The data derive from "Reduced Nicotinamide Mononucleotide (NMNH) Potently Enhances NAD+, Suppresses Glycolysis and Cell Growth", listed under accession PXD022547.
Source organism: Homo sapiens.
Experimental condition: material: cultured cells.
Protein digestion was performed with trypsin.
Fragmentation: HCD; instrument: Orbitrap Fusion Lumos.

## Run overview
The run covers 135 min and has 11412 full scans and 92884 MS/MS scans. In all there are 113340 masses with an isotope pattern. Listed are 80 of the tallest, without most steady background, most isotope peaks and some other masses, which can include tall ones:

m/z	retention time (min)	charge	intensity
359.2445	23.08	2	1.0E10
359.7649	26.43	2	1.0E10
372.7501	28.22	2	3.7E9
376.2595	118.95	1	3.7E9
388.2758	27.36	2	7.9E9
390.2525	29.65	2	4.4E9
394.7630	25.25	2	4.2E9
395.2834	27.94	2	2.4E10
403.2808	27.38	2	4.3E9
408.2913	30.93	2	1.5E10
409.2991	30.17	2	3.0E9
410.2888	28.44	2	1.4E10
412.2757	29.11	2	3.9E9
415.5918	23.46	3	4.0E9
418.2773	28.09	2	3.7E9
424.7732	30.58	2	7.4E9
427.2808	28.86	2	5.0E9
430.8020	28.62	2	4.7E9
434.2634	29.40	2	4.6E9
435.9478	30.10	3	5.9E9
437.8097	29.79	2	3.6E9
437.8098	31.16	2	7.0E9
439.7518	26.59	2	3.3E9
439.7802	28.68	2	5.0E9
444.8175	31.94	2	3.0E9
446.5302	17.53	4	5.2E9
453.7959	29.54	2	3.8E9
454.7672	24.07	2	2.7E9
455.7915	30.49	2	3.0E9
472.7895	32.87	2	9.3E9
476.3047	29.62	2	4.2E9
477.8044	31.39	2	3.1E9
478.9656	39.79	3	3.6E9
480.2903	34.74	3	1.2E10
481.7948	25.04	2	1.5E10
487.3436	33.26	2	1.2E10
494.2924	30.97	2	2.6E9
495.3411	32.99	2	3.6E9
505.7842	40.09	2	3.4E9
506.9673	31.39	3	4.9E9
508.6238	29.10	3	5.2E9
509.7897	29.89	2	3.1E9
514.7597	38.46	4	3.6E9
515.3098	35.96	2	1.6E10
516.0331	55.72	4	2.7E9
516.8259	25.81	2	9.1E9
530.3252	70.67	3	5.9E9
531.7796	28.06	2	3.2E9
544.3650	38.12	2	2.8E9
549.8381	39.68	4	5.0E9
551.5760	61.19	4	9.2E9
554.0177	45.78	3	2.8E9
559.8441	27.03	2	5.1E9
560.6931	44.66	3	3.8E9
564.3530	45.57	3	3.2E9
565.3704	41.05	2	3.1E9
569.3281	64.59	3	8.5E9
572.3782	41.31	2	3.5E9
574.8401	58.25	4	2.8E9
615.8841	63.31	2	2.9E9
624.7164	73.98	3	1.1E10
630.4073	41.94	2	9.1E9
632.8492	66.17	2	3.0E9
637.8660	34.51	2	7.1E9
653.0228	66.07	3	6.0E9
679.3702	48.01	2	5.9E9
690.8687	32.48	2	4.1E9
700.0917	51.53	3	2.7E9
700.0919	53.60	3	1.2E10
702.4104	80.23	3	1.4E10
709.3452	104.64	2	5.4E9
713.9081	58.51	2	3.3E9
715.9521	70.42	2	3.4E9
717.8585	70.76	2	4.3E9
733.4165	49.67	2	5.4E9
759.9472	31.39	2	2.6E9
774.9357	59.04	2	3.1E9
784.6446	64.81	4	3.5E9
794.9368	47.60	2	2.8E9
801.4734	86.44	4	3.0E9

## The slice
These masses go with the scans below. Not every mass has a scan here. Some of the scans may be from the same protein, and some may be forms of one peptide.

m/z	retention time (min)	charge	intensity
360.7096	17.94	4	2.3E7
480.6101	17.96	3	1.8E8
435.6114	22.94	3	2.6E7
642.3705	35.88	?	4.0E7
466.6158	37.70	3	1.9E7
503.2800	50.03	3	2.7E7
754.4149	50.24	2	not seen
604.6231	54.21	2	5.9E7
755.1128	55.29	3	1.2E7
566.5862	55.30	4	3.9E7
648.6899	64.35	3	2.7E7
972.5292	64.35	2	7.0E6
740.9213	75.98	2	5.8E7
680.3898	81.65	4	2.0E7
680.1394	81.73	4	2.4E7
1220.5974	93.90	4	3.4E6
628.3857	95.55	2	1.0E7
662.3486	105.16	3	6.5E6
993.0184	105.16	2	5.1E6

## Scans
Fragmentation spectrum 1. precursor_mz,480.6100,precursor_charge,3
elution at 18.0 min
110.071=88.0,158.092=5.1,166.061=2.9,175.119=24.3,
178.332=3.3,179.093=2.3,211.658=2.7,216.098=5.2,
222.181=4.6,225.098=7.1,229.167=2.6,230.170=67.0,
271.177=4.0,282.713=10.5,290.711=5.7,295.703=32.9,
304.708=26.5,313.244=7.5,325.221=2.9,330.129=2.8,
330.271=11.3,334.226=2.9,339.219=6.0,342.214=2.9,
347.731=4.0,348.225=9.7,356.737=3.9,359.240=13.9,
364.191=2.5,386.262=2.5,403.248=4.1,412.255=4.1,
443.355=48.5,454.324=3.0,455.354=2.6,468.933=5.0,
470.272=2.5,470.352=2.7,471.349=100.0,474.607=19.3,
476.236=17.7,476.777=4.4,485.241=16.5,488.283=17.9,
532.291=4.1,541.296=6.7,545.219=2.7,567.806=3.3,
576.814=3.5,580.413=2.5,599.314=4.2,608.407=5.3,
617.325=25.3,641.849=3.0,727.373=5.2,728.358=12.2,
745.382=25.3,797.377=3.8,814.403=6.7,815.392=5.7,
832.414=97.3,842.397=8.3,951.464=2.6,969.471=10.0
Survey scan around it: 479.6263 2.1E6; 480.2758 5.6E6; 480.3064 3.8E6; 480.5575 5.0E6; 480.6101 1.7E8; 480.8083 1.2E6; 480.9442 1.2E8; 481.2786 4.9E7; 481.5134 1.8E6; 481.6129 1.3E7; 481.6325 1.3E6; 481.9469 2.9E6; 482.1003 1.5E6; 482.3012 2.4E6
Annotation: 175.119 y1+ +R; 359.240 y3+ +AL; 488.283 y4+ +E; 617.325 y5+ +E; 745.382 y6+ +Q; 832.414 y7+ +S; 969.471 y8+ +H; 485.241 y8++; 471.349 b2+ +K[TMT6plex]I; 608.407 b3+ +H; 304.708 b3++; 348.225 b4++ +S; 412.255 b5++ +Q; 476.777 b6++ +E; 541.296 b7++ +E; 576.814 b8++ +A; 158.092 y1-NH3+; 271.177 y2-NH3+; 342.214 y3-NH3+; 470.272 y4-H2O+; 599.314 y5-H2O+; 727.373 y6-H2O+; 728.358 y6-NH3+; 364.191 y6-H2O++; 814.403 y7-H2O+; 815.392 y7-NH3+; 951.464 y8-H2O+; 476.236 y8-H2O++; 454.324 b2-NH3+; 295.703 b3-H2O++; 339.219 b4-H2O++; 403.248 b5-H2O++; 532.291 b7-H2O++; 567.806 b8-H2O++; 330.271 a1+; 443.355 a2+; 580.413 a3+; 474.607 precursor-H2O+++; 216.098 internal-SQ; 225.098 internal-HS; 330.129 internal-EEA; 110.071 immonium H; 230.170 tag ion
Likeliest peptide: K[TMT6plex]IHSQEEALR 60%; [TMT6plex]-KIHSQEEALR 35%
Source protein: Pyridoxal kinase (PDXK, O00764)

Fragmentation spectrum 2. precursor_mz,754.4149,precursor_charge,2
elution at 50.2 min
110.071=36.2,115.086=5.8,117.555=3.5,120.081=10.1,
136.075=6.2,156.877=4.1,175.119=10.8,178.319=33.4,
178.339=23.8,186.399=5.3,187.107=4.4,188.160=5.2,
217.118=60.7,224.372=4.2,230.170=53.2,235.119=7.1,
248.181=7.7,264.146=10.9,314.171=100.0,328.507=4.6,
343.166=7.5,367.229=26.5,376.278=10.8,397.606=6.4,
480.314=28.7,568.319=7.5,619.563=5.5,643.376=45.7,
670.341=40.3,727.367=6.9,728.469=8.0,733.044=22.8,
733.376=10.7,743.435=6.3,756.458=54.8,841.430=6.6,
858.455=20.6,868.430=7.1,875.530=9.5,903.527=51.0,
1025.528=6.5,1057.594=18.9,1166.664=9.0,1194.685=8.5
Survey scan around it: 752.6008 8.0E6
Annotation: 217.118 y2+ +PT; 314.171 y3+ +P; 367.229 b1+ +[TMT6plex]-H; 480.314 b2+ +L; 643.376 b3+ +Y; 756.458 b4+ +L; 903.527 b5+ +F; 1057.594 b7+ +PG; 728.469 a4+; 875.530 a5+; 235.119 internal-HP; 110.071 immonium H; 120.081 immonium F; 136.075 immonium Y; 230.170 tag ion
Likeliest peptide: [TMT6plex]-HLYLFPGHPPT 99%
Source protein: Caspase-2 (CASP2, P42575)

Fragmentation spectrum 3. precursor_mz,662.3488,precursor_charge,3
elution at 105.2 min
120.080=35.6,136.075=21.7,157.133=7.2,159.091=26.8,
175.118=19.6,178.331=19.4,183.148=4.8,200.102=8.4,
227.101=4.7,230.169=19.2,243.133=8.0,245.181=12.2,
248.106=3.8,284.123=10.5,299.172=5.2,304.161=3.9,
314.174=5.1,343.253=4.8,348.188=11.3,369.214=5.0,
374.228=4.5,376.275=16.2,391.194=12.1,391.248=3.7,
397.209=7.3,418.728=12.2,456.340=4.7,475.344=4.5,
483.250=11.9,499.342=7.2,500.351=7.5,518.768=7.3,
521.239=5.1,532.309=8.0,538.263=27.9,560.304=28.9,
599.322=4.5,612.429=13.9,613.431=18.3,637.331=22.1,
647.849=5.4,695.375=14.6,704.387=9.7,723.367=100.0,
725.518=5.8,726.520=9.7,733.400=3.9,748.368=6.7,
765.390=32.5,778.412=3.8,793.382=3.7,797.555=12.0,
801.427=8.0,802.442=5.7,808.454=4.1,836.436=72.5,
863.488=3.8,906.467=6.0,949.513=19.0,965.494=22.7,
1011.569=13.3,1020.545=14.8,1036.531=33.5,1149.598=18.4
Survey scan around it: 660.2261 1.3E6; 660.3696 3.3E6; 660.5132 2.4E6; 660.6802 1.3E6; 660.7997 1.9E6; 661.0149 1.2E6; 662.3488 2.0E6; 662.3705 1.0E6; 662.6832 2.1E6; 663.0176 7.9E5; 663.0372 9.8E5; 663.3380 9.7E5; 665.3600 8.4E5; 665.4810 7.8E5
Annotation: 175.118 y1+ +R; 304.161 y2+ +E; 391.194 y3+ +S; 538.263 y4+ +F; 637.331 y5+ +V; 765.390 y6+ +Q; 949.513 y8+ +LA; 1020.545 y9+ +A; 374.228 b2+ +[TMT6plex]-GS; 560.304 b3+ +W; 723.367 b4+ +Y; 965.494 b6+ +IE; 1036.531 b7+ +A; 521.239 y4-NH3+; 748.368 y6-NH3+; 532.309 a3+; 695.375 a4+; 200.102 internal-AQ; 243.133 internal-IE; 299.172 internal-AQV; 314.174 internal-IEA; 120.080 immonium F; 136.075 immonium Y; 159.091 immonium W; 230.169 tag ion
Likeliest peptide: [TMT6plex]-GSWYIEALAQVFSER 99%
Source protein: Caspase-2 (CASP2, P42575)

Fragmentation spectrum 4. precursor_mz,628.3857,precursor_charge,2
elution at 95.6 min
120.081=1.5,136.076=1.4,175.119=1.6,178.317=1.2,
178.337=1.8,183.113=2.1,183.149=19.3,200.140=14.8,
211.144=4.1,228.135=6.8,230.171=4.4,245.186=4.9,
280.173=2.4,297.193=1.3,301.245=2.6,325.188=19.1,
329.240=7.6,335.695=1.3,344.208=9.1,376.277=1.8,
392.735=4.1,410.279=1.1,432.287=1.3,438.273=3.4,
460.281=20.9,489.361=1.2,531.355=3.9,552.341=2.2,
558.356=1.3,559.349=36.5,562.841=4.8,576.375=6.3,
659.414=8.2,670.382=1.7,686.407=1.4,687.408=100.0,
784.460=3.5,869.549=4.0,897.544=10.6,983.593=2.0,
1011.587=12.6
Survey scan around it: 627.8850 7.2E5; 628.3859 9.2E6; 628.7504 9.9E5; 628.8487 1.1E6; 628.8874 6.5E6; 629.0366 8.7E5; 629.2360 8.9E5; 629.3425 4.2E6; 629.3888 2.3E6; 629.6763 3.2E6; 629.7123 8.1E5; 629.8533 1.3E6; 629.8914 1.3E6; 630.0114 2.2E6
Annotation: 245.186 y2+ +LI; 329.240 b1+ +[TMT6plex]-V; 460.281 b2+ +M; 559.349 b3+ +V; 687.408 b4+ +Q; 784.460 b5+ +P; 897.544 b6+ +I; 1011.587 b7+ +N; 552.341 y5-NH3+; 670.382 b4-NH3+; 301.245 a1+; 432.287 a2+; 531.355 a3+; 659.414 a4+; 869.549 a6+; 983.593 a7+; 183.149 internal-PI-CO; 200.140 internal-VQ-CO; 211.144 internal-PI; 228.135 internal-VQ; 325.188 internal-VQP; 438.273 internal-VQPI; 230.171 tag ion
Likeliest peptide: [TMT6plex]-VMVQPINLI 99%
Source protein: Small nuclear ribonucleoprotein E (SNRPE, P62304)

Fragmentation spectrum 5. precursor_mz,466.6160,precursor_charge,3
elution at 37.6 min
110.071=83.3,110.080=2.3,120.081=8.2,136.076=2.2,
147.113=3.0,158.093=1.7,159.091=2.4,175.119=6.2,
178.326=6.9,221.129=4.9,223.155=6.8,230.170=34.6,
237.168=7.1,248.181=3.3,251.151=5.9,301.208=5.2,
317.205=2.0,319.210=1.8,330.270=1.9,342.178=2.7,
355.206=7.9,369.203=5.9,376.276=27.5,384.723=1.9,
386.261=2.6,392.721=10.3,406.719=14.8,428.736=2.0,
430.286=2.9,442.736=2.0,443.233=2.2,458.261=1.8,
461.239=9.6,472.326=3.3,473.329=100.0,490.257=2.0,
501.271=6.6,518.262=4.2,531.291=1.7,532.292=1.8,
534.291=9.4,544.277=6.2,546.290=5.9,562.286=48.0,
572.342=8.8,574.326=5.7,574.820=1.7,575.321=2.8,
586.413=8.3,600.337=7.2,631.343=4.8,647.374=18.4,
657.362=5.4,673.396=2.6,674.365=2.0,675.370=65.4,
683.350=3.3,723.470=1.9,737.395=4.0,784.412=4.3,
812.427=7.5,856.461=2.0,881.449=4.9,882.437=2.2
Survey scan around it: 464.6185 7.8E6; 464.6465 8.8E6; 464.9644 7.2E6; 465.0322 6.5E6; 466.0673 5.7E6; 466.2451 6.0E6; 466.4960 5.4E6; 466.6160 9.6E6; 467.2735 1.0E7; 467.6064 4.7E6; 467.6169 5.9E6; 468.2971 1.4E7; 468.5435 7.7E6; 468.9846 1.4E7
Annotation: 376.276 y1+ +K[TMT6plex]; 473.329 y2+ +P; 237.168 y2++; 586.413 y3+ +L; 723.470 y4+ +H; 301.208 b1+ +[TMT6plex]-A; 461.239 b2+ +C[Carbamidomethyl]; 562.286 b3+ +T; 675.370 b4+ +I; 812.427 b5+ +H; 406.719 b5++; 544.277 b3-H2O+; 657.362 b4-H2O+; 534.291 a3+; 647.374 a4+; 223.155 internal-IH-CO; 251.151 internal-IH; 110.071 immonium H; 230.170 tag ion
Likeliest peptide: [TMT6plex]-AC[Carbamidomethyl]TIHLPK[TMT6plex] 99%
Source protein: Pre-mRNA-processing factor 39 (PRPF39, Q86UA1)

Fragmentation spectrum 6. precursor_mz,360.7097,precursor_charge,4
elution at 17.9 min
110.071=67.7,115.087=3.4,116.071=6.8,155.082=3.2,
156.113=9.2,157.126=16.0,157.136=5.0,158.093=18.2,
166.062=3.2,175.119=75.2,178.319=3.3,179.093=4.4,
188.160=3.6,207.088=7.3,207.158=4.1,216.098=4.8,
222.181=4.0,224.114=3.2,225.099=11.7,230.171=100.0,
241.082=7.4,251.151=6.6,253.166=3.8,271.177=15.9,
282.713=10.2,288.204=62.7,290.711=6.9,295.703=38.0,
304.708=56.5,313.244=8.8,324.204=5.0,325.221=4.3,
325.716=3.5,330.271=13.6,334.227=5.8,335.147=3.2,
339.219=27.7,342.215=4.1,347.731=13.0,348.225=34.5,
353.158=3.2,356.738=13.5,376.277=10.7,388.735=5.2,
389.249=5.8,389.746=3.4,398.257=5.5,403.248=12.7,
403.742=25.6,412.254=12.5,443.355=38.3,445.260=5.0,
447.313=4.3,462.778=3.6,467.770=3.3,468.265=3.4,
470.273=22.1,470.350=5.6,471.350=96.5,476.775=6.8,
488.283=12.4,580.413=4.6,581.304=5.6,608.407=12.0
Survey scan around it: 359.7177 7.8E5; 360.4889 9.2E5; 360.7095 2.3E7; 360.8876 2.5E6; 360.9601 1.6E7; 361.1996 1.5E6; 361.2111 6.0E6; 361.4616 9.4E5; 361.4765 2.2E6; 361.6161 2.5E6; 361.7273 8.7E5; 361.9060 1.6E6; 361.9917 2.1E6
Annotation: 175.119 y1+ +R; 288.204 y2+ +L; 488.283 y4+ +EA; 471.350 b2+ +K[TMT6plex]I; 608.407 b3+ +H; 304.708 b3++; 348.225 b4++ +S; 412.254 b5++ +Q; 476.775 b6++ +E; 158.093 y1-NH3+; 271.177 y2-NH3+; 342.215 y3-NH3+; 470.273 y4-H2O+; 295.703 b3-H2O++; 339.219 b4-H2O++; 403.248 b5-H2O++; 403.742 b5-NH3++; 467.770 b6-H2O++; 468.265 b6-NH3++; 330.271 a1+; 443.355 a2+; 580.413 a3+; 207.088 internal-HS-H2O; 216.098 internal-SQ; 225.099 internal-HS; 251.151 internal-IH; 335.147 internal-HSQ-H2O; 353.158 internal-HSQ; 110.071 immonium H; 230.171 tag ion
Likeliest peptide: K[TMT6plex]IHSQEEALR 80%; [TMT6plex]-KIHSQEEALR 10%
Source protein: Pyridoxal kinase (PDXK, O00764)

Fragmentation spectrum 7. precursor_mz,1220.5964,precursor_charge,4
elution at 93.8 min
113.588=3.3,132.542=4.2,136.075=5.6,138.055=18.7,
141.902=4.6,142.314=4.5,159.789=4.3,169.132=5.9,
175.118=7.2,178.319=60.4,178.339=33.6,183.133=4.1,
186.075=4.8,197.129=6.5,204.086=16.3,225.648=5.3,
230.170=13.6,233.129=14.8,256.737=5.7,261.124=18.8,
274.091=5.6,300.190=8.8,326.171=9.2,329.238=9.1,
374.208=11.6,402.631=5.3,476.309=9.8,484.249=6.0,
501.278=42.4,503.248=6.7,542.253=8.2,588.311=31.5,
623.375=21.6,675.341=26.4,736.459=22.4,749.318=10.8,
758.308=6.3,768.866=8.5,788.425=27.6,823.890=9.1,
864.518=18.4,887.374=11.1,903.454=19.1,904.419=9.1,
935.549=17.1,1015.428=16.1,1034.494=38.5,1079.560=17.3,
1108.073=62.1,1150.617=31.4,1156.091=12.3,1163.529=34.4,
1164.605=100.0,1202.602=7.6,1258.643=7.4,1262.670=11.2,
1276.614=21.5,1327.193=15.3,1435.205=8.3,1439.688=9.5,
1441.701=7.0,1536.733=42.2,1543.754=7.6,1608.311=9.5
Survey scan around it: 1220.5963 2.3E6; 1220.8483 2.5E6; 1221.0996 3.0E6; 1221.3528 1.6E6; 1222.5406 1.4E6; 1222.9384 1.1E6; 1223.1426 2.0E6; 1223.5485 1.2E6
Annotation: 175.118 y1+ +R; 501.278 y4+ +PQT; 588.311 y5+ +S; 675.341 y6+ +S; 788.425 y7+ +L; 903.454 y8+ +D; 1034.494 y9+ +M; 1163.529 y10+ +E; 1276.614 y11+ +L; 1439.688 y12+ +Y; 1536.733 y13+ +P; 768.866 y13++; 329.238 b1+ +[TMT6plex]-V; 476.309 b2+ +F; 623.375 b3+ +F; 736.459 b4+ +I; 864.518 b5+ +Q; 935.549 b6+ +A; 1079.560 b14++; 1108.073 b15++ +G; 1164.605 b16++ +I; 1262.670 b18++ +PV; 1327.193 b19++ +E; 484.249 y4-NH3+; 823.890 y14-H2O++; 1156.091 b16-NH3++; 169.132 internal-PV-CO; 197.129 internal-PV; 233.129 internal-PY-CO; 261.124 internal-PY; 326.171 internal-PVE; 374.208 internal-PYL; 503.248 internal-PYLE; 749.318 internal-PYLEMD; 136.075 immonium Y; 230.170 tag ion
Likeliest peptide: [TMT6plex]-VFFIQAC[Carbamidomethyl]QGDNYQK[TMT6plex]GIPVETDSEEQPYLEMDLSSPQTR as its M+1 isotope 98%
Source protein: Caspase-8 (CASP8, Q14790)

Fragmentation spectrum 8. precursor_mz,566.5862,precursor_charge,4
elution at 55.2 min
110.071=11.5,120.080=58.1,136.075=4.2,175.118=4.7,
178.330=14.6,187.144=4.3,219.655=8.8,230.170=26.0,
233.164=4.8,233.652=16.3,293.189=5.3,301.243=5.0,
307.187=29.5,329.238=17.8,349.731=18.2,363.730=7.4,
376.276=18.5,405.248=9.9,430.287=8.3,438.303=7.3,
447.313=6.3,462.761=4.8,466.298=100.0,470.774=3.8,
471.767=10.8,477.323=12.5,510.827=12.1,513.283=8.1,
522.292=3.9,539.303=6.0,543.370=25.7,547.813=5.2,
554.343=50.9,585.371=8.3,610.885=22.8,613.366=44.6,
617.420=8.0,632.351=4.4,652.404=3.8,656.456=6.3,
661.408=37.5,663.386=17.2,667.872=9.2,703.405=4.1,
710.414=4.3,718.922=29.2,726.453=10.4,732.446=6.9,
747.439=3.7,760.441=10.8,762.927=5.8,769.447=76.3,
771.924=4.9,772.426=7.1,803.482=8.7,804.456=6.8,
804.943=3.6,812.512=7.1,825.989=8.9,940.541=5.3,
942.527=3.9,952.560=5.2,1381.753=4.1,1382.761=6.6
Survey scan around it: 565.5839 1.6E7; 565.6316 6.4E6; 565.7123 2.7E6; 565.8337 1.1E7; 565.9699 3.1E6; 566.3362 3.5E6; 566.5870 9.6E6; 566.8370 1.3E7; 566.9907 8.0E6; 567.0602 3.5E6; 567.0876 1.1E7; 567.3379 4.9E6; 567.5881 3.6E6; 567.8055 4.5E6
Annotation: 376.276 y1+ +K[TMT6plex]; 477.323 y2+ +T; 663.386 y4+ +GE; 510.827 y5++ +K[TMT6plex]; 554.343 y6++ +S; 610.885 y7++ +L; 661.408 y8++ +T; 718.922 y9++ +D; 769.447 y10++ +T; 825.989 y11++ +I; 329.238 b1+ +[TMT6plex]-V; 466.298 b2+ +H; 233.652 b2++; 613.366 b3+ +F; 307.187 b3++; 726.453 b4+ +I; 363.730 b4++; 942.527 b6+ +TD; 471.767 b6++; 522.292 b7++ +T; 652.404 y8-H2O++; 710.414 y9-NH3++; 760.441 y10-H2O++; 405.248 b5-H2O++; 462.761 b6-H2O++; 513.283 b7-H2O++; 301.243 a1+; 438.303 a2+; 585.371 a3+; 110.071 immonium H; 120.080 immonium F; 230.170 tag ion
Likeliest peptide: [TMT6plex]-VHFITDTLSK[TMT6plex]GETK[TMT6plex] 99%
Source protein: DNA polymerase beta (POLB, P06746)

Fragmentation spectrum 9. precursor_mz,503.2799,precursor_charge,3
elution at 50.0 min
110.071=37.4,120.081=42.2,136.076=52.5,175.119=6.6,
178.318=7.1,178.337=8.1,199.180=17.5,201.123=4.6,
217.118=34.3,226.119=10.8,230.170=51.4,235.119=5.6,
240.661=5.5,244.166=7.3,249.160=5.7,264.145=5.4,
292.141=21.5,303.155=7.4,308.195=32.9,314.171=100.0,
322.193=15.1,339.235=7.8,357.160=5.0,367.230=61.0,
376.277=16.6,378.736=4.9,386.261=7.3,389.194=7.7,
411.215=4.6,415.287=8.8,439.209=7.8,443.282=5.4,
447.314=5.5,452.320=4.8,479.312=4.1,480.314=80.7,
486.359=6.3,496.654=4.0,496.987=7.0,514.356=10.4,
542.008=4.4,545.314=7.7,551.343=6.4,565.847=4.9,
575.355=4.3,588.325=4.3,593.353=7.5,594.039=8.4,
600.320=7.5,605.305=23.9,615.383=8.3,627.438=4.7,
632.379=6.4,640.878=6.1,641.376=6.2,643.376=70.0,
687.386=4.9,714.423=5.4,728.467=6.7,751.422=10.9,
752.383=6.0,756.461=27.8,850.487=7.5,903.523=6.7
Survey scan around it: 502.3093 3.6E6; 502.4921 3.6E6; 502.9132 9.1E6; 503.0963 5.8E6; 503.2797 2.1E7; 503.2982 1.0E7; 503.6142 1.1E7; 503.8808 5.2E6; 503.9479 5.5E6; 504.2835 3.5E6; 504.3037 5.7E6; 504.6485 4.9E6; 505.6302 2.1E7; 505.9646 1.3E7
The same neutral mass as scan 2, at another charge and at about the same time. The peaks in common include that scan's b1+, b2+, b3+, b4+, b5+, y2+ and y3+.
Annotation: 217.118 y2+ +PT; 314.171 y3+ +P; 226.119 y4++ +H; 605.305 y6+ +PG; 303.155 y6++; 367.230 b1+ +[TMT6plex]-H; 480.314 b2+ +L; 240.661 b2++; 643.376 b3+ +Y; 322.193 b3++; 756.461 b4+ +L; 378.736 b4++; 903.523 b5+ +F; 339.235 a1+; 452.320 a2+; 615.383 a3+; 728.467 a4+; 235.119 internal-HP; 292.141 internal-PGH; 389.194 internal-PGHP; 439.209 internal-FPGH; 110.071 immonium H; 120.081 immonium F; 136.076 immonium Y; 230.170 tag ion
Likeliest peptide: [TMT6plex]-HLYLFPGHPPT 99%
Source protein: Caspase-2 (CASP2, P42575)

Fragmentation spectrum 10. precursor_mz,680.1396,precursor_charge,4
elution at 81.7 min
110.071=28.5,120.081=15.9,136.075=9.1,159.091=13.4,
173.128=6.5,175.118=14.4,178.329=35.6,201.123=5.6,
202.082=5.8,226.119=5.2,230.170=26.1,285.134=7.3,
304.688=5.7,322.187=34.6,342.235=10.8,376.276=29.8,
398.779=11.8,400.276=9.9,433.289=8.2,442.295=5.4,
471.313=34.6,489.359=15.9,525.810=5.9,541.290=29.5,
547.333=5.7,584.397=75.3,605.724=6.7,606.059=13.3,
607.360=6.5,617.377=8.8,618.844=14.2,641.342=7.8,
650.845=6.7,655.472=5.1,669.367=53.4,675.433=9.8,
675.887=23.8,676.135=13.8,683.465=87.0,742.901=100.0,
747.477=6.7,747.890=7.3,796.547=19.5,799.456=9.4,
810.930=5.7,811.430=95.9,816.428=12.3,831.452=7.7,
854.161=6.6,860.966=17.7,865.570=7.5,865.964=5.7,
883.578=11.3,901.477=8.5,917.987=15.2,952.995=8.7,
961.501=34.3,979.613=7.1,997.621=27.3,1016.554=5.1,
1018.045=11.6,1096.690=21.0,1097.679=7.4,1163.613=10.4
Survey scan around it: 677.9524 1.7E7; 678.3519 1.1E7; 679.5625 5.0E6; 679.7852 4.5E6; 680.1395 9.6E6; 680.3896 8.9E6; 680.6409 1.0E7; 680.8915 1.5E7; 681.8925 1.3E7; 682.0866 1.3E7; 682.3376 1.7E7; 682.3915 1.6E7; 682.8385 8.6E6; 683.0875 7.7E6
Annotation: 175.118 y1+ +R; 322.187 y2+ +F; 226.119 y3++ +E; 525.810 y6++ +K[TMT6plex]EL; 618.844 y8++ +GE; 669.367 y9++ +T; 742.901 y10++ +F; 811.430 y11++ +H; 541.290 y11+++; 860.966 y12++ +V; 917.987 y13++ +N; 961.501 y14++ +S; 641.342 y14+++; 1018.045 y15++ +L; 400.276 b2+ +[TMT6plex]-GL; 471.313 b3+ +A; 584.397 b4+ +L; 683.465 b5+ +V; 796.547 b6+ +L; 883.578 b7+ +S; 997.621 b8+ +N; 1096.690 b9+ +V; 617.377 b10++ +H; 799.456 b18+++; 952.995 y14-NH3++; 865.570 b7-H2O+; 979.613 b8-H2O+; 655.472 a5+; 675.887 precursor-NH3++++; 173.128 internal-LS-CO; 201.123 internal-LS; 202.082 internal-SN; 285.134 internal-HF; 110.071 immonium H; 120.081 immonium F; 230.170 tag ion; 676.135 precursor-NH3++++ iso1
Likeliest peptide: [TMT6plex]-GLALVLSNVHFTGEK[TMT6plex]ELEFR 99%
Source protein: Caspase-2 (CASP2, P42575)

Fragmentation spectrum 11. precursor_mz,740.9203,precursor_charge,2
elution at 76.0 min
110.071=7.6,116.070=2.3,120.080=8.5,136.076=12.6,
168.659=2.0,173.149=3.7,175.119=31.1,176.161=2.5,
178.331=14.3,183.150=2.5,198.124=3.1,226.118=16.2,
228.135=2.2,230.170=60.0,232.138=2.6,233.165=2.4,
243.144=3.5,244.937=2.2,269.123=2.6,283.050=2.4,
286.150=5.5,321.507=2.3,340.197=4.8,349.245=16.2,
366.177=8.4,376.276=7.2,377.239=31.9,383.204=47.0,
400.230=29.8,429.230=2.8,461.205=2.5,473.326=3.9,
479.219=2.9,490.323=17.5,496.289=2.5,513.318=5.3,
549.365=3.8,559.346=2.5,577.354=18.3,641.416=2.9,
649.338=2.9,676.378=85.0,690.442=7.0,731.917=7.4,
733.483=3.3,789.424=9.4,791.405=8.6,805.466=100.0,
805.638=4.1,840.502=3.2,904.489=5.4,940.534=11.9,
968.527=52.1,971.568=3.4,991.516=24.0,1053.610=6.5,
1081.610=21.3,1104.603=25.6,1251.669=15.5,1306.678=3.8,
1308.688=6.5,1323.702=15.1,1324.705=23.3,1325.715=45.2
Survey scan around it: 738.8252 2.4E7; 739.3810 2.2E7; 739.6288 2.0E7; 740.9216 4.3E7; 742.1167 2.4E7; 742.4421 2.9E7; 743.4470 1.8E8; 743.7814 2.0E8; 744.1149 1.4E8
Annotation: 175.119 y1+ +R; 400.230 y3+ +PQ; 513.318 y4+ +I; 676.378 y5+ +Y; 791.405 y6+ +D; 904.489 y7+ +L; 991.516 y8+ +S; 1104.603 y9+ +L; 377.239 b1+ +[TMT6plex]-F; 490.323 b2+ +L; 577.354 b3+ +S; 690.442 b4+ +L; 805.466 b5+ +D; 968.527 b6+ +Y; 1081.610 b7+ +I; 286.150 y2-NH3+; 383.204 y3-NH3+; 496.289 y4-NH3+; 559.346 b3-H2O+; 349.245 a1+; 549.365 a3+; 940.534 a6+; 731.917 precursor-H2O++; 198.124 internal-PQ-CO; 226.118 internal-PQ; 120.080 immonium F; 136.076 immonium Y; 230.170 tag ion
Likeliest peptide: [TMT6plex]-FLSLDYIPQR 99%
Source protein: Caspase-8 (CASP8, Q14790)

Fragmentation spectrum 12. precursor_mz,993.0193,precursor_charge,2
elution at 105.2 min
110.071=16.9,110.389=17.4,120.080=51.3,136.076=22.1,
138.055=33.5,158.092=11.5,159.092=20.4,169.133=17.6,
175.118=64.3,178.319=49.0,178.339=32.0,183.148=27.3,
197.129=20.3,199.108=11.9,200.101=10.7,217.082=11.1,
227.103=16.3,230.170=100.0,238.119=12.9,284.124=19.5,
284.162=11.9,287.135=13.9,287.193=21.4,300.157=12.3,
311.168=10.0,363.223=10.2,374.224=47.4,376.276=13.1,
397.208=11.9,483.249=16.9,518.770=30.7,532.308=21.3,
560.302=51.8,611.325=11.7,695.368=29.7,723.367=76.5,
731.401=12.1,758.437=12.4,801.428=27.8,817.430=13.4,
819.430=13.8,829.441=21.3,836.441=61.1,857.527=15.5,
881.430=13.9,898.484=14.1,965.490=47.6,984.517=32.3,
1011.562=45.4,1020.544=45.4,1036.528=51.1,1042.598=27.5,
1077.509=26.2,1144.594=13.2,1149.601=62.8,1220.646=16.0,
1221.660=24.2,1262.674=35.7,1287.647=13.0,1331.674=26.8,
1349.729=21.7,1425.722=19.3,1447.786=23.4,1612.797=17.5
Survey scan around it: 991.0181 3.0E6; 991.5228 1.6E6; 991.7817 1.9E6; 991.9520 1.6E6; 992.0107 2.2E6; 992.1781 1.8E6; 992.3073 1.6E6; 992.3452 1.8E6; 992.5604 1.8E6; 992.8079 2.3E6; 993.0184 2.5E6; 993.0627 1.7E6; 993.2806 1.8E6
Same neutral mass as scan 3, at another charge and at about the same time. Recurring here: that scan's b2+, b3+, b4+, b6+, b7+, y1+ and y9+.
Annotation: 175.118 y1+ +R; 1020.544 y9+; 1262.674 y11+ +IE; 1425.722 y12+ +Y; 287.193 b1+ +[TMT6plex]-G; 374.224 b2+ +S; 560.302 b3+ +W; 723.367 b4+ +Y; 836.441 b5+ +I; 965.490 b6+ +E; 1036.528 b7+ +A; 1149.601 b8+ +L; 1220.646 b9+ +A; 1447.786 b11+ +QV; 158.092 y1-NH3+; 287.135 y2-NH3+; 1331.674 b10-NH3+; 532.308 a3+; 695.368 a4+; 984.517 precursor-NH3++; 200.101 internal-AQ; 217.082 internal-SE; 120.080 immonium F; 136.076 immonium Y; 159.092 immonium W; 230.170 tag ion
Likeliest peptide: [TMT6plex]-GSWYIEALAQVFSER 99%
Source protein: Caspase-2 (CASP2, P42575)

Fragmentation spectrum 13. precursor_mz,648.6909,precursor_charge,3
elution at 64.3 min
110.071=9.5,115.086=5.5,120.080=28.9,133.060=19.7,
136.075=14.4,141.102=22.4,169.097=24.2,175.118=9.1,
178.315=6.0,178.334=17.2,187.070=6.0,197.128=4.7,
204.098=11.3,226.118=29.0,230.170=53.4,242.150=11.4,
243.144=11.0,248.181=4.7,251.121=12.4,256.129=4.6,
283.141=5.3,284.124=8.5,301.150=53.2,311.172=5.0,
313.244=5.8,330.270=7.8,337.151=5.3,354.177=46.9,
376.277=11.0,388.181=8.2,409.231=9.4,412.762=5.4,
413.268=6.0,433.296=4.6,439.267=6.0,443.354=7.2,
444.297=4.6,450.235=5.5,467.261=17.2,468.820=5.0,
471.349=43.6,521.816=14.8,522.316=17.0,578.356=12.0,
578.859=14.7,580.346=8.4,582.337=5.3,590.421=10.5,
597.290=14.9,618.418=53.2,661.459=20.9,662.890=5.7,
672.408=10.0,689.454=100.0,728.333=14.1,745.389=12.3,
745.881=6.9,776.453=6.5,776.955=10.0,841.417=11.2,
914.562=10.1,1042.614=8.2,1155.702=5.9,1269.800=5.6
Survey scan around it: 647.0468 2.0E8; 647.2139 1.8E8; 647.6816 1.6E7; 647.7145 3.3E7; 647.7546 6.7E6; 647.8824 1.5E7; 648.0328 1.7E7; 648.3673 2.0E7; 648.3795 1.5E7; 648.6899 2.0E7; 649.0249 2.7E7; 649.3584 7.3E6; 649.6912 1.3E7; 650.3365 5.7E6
Annotation: 133.060 y1+ +N; 204.098 y2+ +A; 301.150 y3+ +P; 388.181 y4+ +S; 471.349 b2+ +K[TMT6plex]L; 618.418 b3+ +F; 689.454 b4+ +A; 914.562 b6+ +PQ; 1042.614 b7+ +Q; 521.816 b7++; 1155.702 b8+ +I; 578.356 b8++; 187.070 y2-NH3+; 283.141 y3-H2O+; 284.124 y3-NH3+; 330.270 a1+; 443.354 a2+; 590.421 a3+; 661.459 a4+; 141.102 internal-AP-CO; 169.097 internal-AP; 226.118 internal-PQ; 242.150 internal-QI; 256.129 internal-SPA; 354.177 internal-PQQ; 467.261 internal-PQQI; 580.346 internal-PQQIL; 120.080 immonium F; 230.170 tag ion; 522.316 b7++ iso1; 578.859 b8++ iso1
Likeliest peptide: K[TMT6plex]LFAPQQILQC[Carbamidomethyl]SPAN 99%
Source protein: Thymidine kinase, cytosolic (TK1, P04183)

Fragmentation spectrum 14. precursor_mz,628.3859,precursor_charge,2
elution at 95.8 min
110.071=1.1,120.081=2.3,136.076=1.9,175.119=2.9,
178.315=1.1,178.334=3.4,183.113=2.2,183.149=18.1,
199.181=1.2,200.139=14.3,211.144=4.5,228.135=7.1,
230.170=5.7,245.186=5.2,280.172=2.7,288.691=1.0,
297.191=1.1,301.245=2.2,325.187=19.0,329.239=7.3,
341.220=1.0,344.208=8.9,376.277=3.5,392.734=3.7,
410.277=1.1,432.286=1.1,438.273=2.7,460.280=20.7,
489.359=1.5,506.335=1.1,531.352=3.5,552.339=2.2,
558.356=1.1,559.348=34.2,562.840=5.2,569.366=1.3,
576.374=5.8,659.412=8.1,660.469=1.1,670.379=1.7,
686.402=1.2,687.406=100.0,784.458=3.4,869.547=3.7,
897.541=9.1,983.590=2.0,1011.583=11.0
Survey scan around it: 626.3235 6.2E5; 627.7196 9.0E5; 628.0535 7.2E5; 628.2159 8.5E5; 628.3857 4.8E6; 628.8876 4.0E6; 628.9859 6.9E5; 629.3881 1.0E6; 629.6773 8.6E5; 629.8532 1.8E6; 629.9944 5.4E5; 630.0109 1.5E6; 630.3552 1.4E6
The same precursor as scan 4 and at about the same time. Recurring here: that scan's b1+, b2+, b3+, b4+, b5+, b6+, b7+ and y2+.
Annotation: 245.186 y2+ +LI; 569.366 y5+ +PIN; 329.239 b1+ +[TMT6plex]-V; 460.280 b2+ +M; 559.348 b3+ +V; 687.406 b4+ +Q; 784.458 b5+ +P; 897.541 b6+ +I; 1011.583 b7+ +N; 341.220 y3-H2O+; 552.339 y5-NH3+; 670.379 b4-NH3+; 301.245 a1+; 432.286 a2+; 531.352 a3+; 659.412 a4+; 869.547 a6+; 983.590 a7+; 183.149 internal-PI-CO; 200.139 internal-VQ-CO; 211.144 internal-PI; 228.135 internal-VQ; 325.187 internal-VQP; 438.273 internal-VQPI; 230.170 tag ion
Likeliest peptide: [TMT6plex]-VMVQPINLI 99%
Source protein: Small nuclear ribonucleoprotein E (SNRPE, P62304)

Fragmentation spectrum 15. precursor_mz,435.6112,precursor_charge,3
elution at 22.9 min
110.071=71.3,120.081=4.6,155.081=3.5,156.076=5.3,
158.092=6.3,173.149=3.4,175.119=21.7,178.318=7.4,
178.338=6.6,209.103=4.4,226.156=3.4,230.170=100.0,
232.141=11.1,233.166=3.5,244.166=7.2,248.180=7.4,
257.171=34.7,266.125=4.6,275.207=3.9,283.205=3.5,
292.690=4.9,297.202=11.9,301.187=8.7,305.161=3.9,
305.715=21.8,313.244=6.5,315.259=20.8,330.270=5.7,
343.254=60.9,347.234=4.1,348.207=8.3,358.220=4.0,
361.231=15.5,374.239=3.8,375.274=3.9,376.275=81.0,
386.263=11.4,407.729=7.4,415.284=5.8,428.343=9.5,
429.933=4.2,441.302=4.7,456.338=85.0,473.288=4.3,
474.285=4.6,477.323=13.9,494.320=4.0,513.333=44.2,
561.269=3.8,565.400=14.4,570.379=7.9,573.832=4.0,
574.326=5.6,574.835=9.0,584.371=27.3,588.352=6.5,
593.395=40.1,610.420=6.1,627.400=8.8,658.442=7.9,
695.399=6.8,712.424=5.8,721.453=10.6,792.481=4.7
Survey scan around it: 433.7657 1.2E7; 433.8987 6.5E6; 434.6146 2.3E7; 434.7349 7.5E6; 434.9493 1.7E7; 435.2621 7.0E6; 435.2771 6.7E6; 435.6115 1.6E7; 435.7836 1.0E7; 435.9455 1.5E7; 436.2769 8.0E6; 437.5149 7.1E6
Annotation: 376.275 y1+ +K[TMT6plex]; 513.333 y2+ +H; 257.171 y2++; 584.371 y3+ +A; 292.690 y3++; 712.424 y4+ +Q; 343.254 b1+ +[TMT6plex]-I; 456.338 b2+ +I; 593.395 b3+ +H; 297.202 b3++; 721.453 b4+ +Q; 361.231 b4++; 695.399 y4-NH3+; 348.207 y4-NH3++; 315.259 a1+; 428.343 a2+; 565.400 a3+; 429.933 precursor-NH3+++; 209.103 internal-AH; 266.125 internal-HQ; 110.071 immonium H; 230.170 tag ion
Likeliest peptide: [TMT6plex]-IIHQAHK[TMT6plex] 99%
Source protein: UPF0538 protein C2orf76 (C2orf76, Q3KRA6)

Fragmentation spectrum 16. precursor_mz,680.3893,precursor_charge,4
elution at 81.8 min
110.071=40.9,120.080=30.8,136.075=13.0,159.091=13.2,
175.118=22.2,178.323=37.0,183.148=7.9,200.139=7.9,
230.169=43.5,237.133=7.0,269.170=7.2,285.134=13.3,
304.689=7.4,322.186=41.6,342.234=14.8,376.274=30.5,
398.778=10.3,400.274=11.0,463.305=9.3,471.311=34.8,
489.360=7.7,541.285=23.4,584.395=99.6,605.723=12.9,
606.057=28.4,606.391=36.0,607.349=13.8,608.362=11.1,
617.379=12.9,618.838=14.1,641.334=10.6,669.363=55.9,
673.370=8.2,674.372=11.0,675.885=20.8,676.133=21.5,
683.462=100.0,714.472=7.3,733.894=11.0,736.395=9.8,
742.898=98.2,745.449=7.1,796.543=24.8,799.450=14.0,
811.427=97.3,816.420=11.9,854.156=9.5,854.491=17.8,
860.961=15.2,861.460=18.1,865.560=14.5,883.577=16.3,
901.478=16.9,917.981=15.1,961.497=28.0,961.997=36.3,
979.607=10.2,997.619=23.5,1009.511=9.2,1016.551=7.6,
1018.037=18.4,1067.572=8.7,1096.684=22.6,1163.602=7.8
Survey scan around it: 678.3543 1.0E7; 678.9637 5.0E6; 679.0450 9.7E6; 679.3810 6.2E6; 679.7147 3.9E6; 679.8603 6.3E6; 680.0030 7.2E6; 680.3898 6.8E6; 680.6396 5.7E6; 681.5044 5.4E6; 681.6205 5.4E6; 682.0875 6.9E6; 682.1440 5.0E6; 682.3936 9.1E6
Annotation: 175.118 y1+ +R; 322.186 y2+ +F; 618.838 y8++; 669.363 y9++ +T; 742.898 y10++ +F; 811.427 y11++ +H; 541.285 y11+++; 860.961 y12++ +V; 917.981 y13++ +N; 961.497 y14++ +S; 641.334 y14+++; 1018.037 y15++ +L; 1067.572 y16++ +V; 400.274 b2+ +[TMT6plex]-GL; 471.311 b3+ +A; 584.395 b4+ +L; 683.462 b5+ +V; 796.543 b6+ +L; 883.577 b7+ +S; 997.619 b8+ +N; 1096.684 b9+ +V; 617.379 b10++ +H; 799.450 b18+++; 733.894 y10-H2O++; 865.560 b7-H2O+; 979.607 b8-H2O+; 675.885 precursor-NH3++++; 237.133 internal-VH; 285.134 internal-HF; 673.370 internal-GEK[TMT6plex]E; 110.071 immonium H; 120.080 immonium F; 230.169 tag ion; 674.372 internal-GEK[TMT6plex]E iso1; 676.133 precursor-NH3++++ iso1; 861.460 y12++ iso1; 961.997 y14++ iso1
Likeliest peptide: [TMT6plex]-GLALVLSNVHFTGEK[TMT6plex]ELEFR as its M+1 isotope 99%
Source protein: Caspase-2 (CASP2, P42575)

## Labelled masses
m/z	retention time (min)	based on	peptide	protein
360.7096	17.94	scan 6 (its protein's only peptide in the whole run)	K[TMT6plex]IHSQEEALR (site uncertain)	PDXK (rests on one peptide)
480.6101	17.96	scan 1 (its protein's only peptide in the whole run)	K[TMT6plex]IHSQEEALR (site uncertain)	PDXK (rests on one peptide)
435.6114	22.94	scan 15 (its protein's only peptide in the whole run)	[TMT6plex]-IIHQAHK[TMT6plex]	C2orf76 (rests on one peptide)
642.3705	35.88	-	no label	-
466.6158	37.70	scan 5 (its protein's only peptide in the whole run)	[TMT6plex]-AC[Carbamidomethyl]TIHLPK[TMT6plex]	PRPF39 (rests on one peptide)
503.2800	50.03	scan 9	[TMT6plex]-HLYLFPGHPPT	CASP2
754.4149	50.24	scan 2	[TMT6plex]-HLYLFPGHPPT	CASP2
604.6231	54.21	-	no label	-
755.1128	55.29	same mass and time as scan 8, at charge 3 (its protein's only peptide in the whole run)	[TMT6plex]-VHFITDTLSK[TMT6plex]GETK[TMT6plex]	POLB (rests on one peptide)
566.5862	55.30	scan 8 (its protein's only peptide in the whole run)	[TMT6plex]-VHFITDTLSK[TMT6plex]GETK[TMT6plex]	POLB (rests on one peptide)
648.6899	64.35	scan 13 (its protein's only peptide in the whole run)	K[TMT6plex]LFAPQQILQC[Carbamidomethyl]SPAN	TK1 (rests on one peptide)
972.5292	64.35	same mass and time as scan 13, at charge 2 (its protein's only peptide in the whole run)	K[TMT6plex]LFAPQQILQC[Carbamidomethyl]SPAN	TK1 (rests on one peptide)
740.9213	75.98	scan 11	[TMT6plex]-FLSLDYIPQR	CASP8
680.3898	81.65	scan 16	[TMT6plex]-GLALVLSNVHFTGEK[TMT6plex]ELEFR as its M+1 isotope	CASP2
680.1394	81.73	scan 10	[TMT6plex]-GLALVLSNVHFTGEK[TMT6plex]ELEFR	CASP2
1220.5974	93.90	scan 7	[TMT6plex]-VFFIQAC[Carbamidomethyl]QGDNYQK[TMT6plex]GIPVETDSEEQPYLEMDLSSPQTR as its M+1 isotope	CASP8
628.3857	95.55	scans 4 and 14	[TMT6plex]-VMVQPINLI	SNRPE
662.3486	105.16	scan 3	[TMT6plex]-GSWYIEALAQVFSER	CASP2
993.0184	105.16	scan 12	[TMT6plex]-GSWYIEALAQVFSER	CASP2

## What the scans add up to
- Scans 2, 3, 9, 10, 12 and 16: 3 peptides of Caspase-2 (CASP2, P42575). These scans cover residues 200-219, 383-397 and 442-452 of its 452 residues.
- Scans 7 and 11: 2 peptides of Caspase-8 (CASP8, Q14790). These scans cover residues 24-33 and 354-391 of its 479 residues.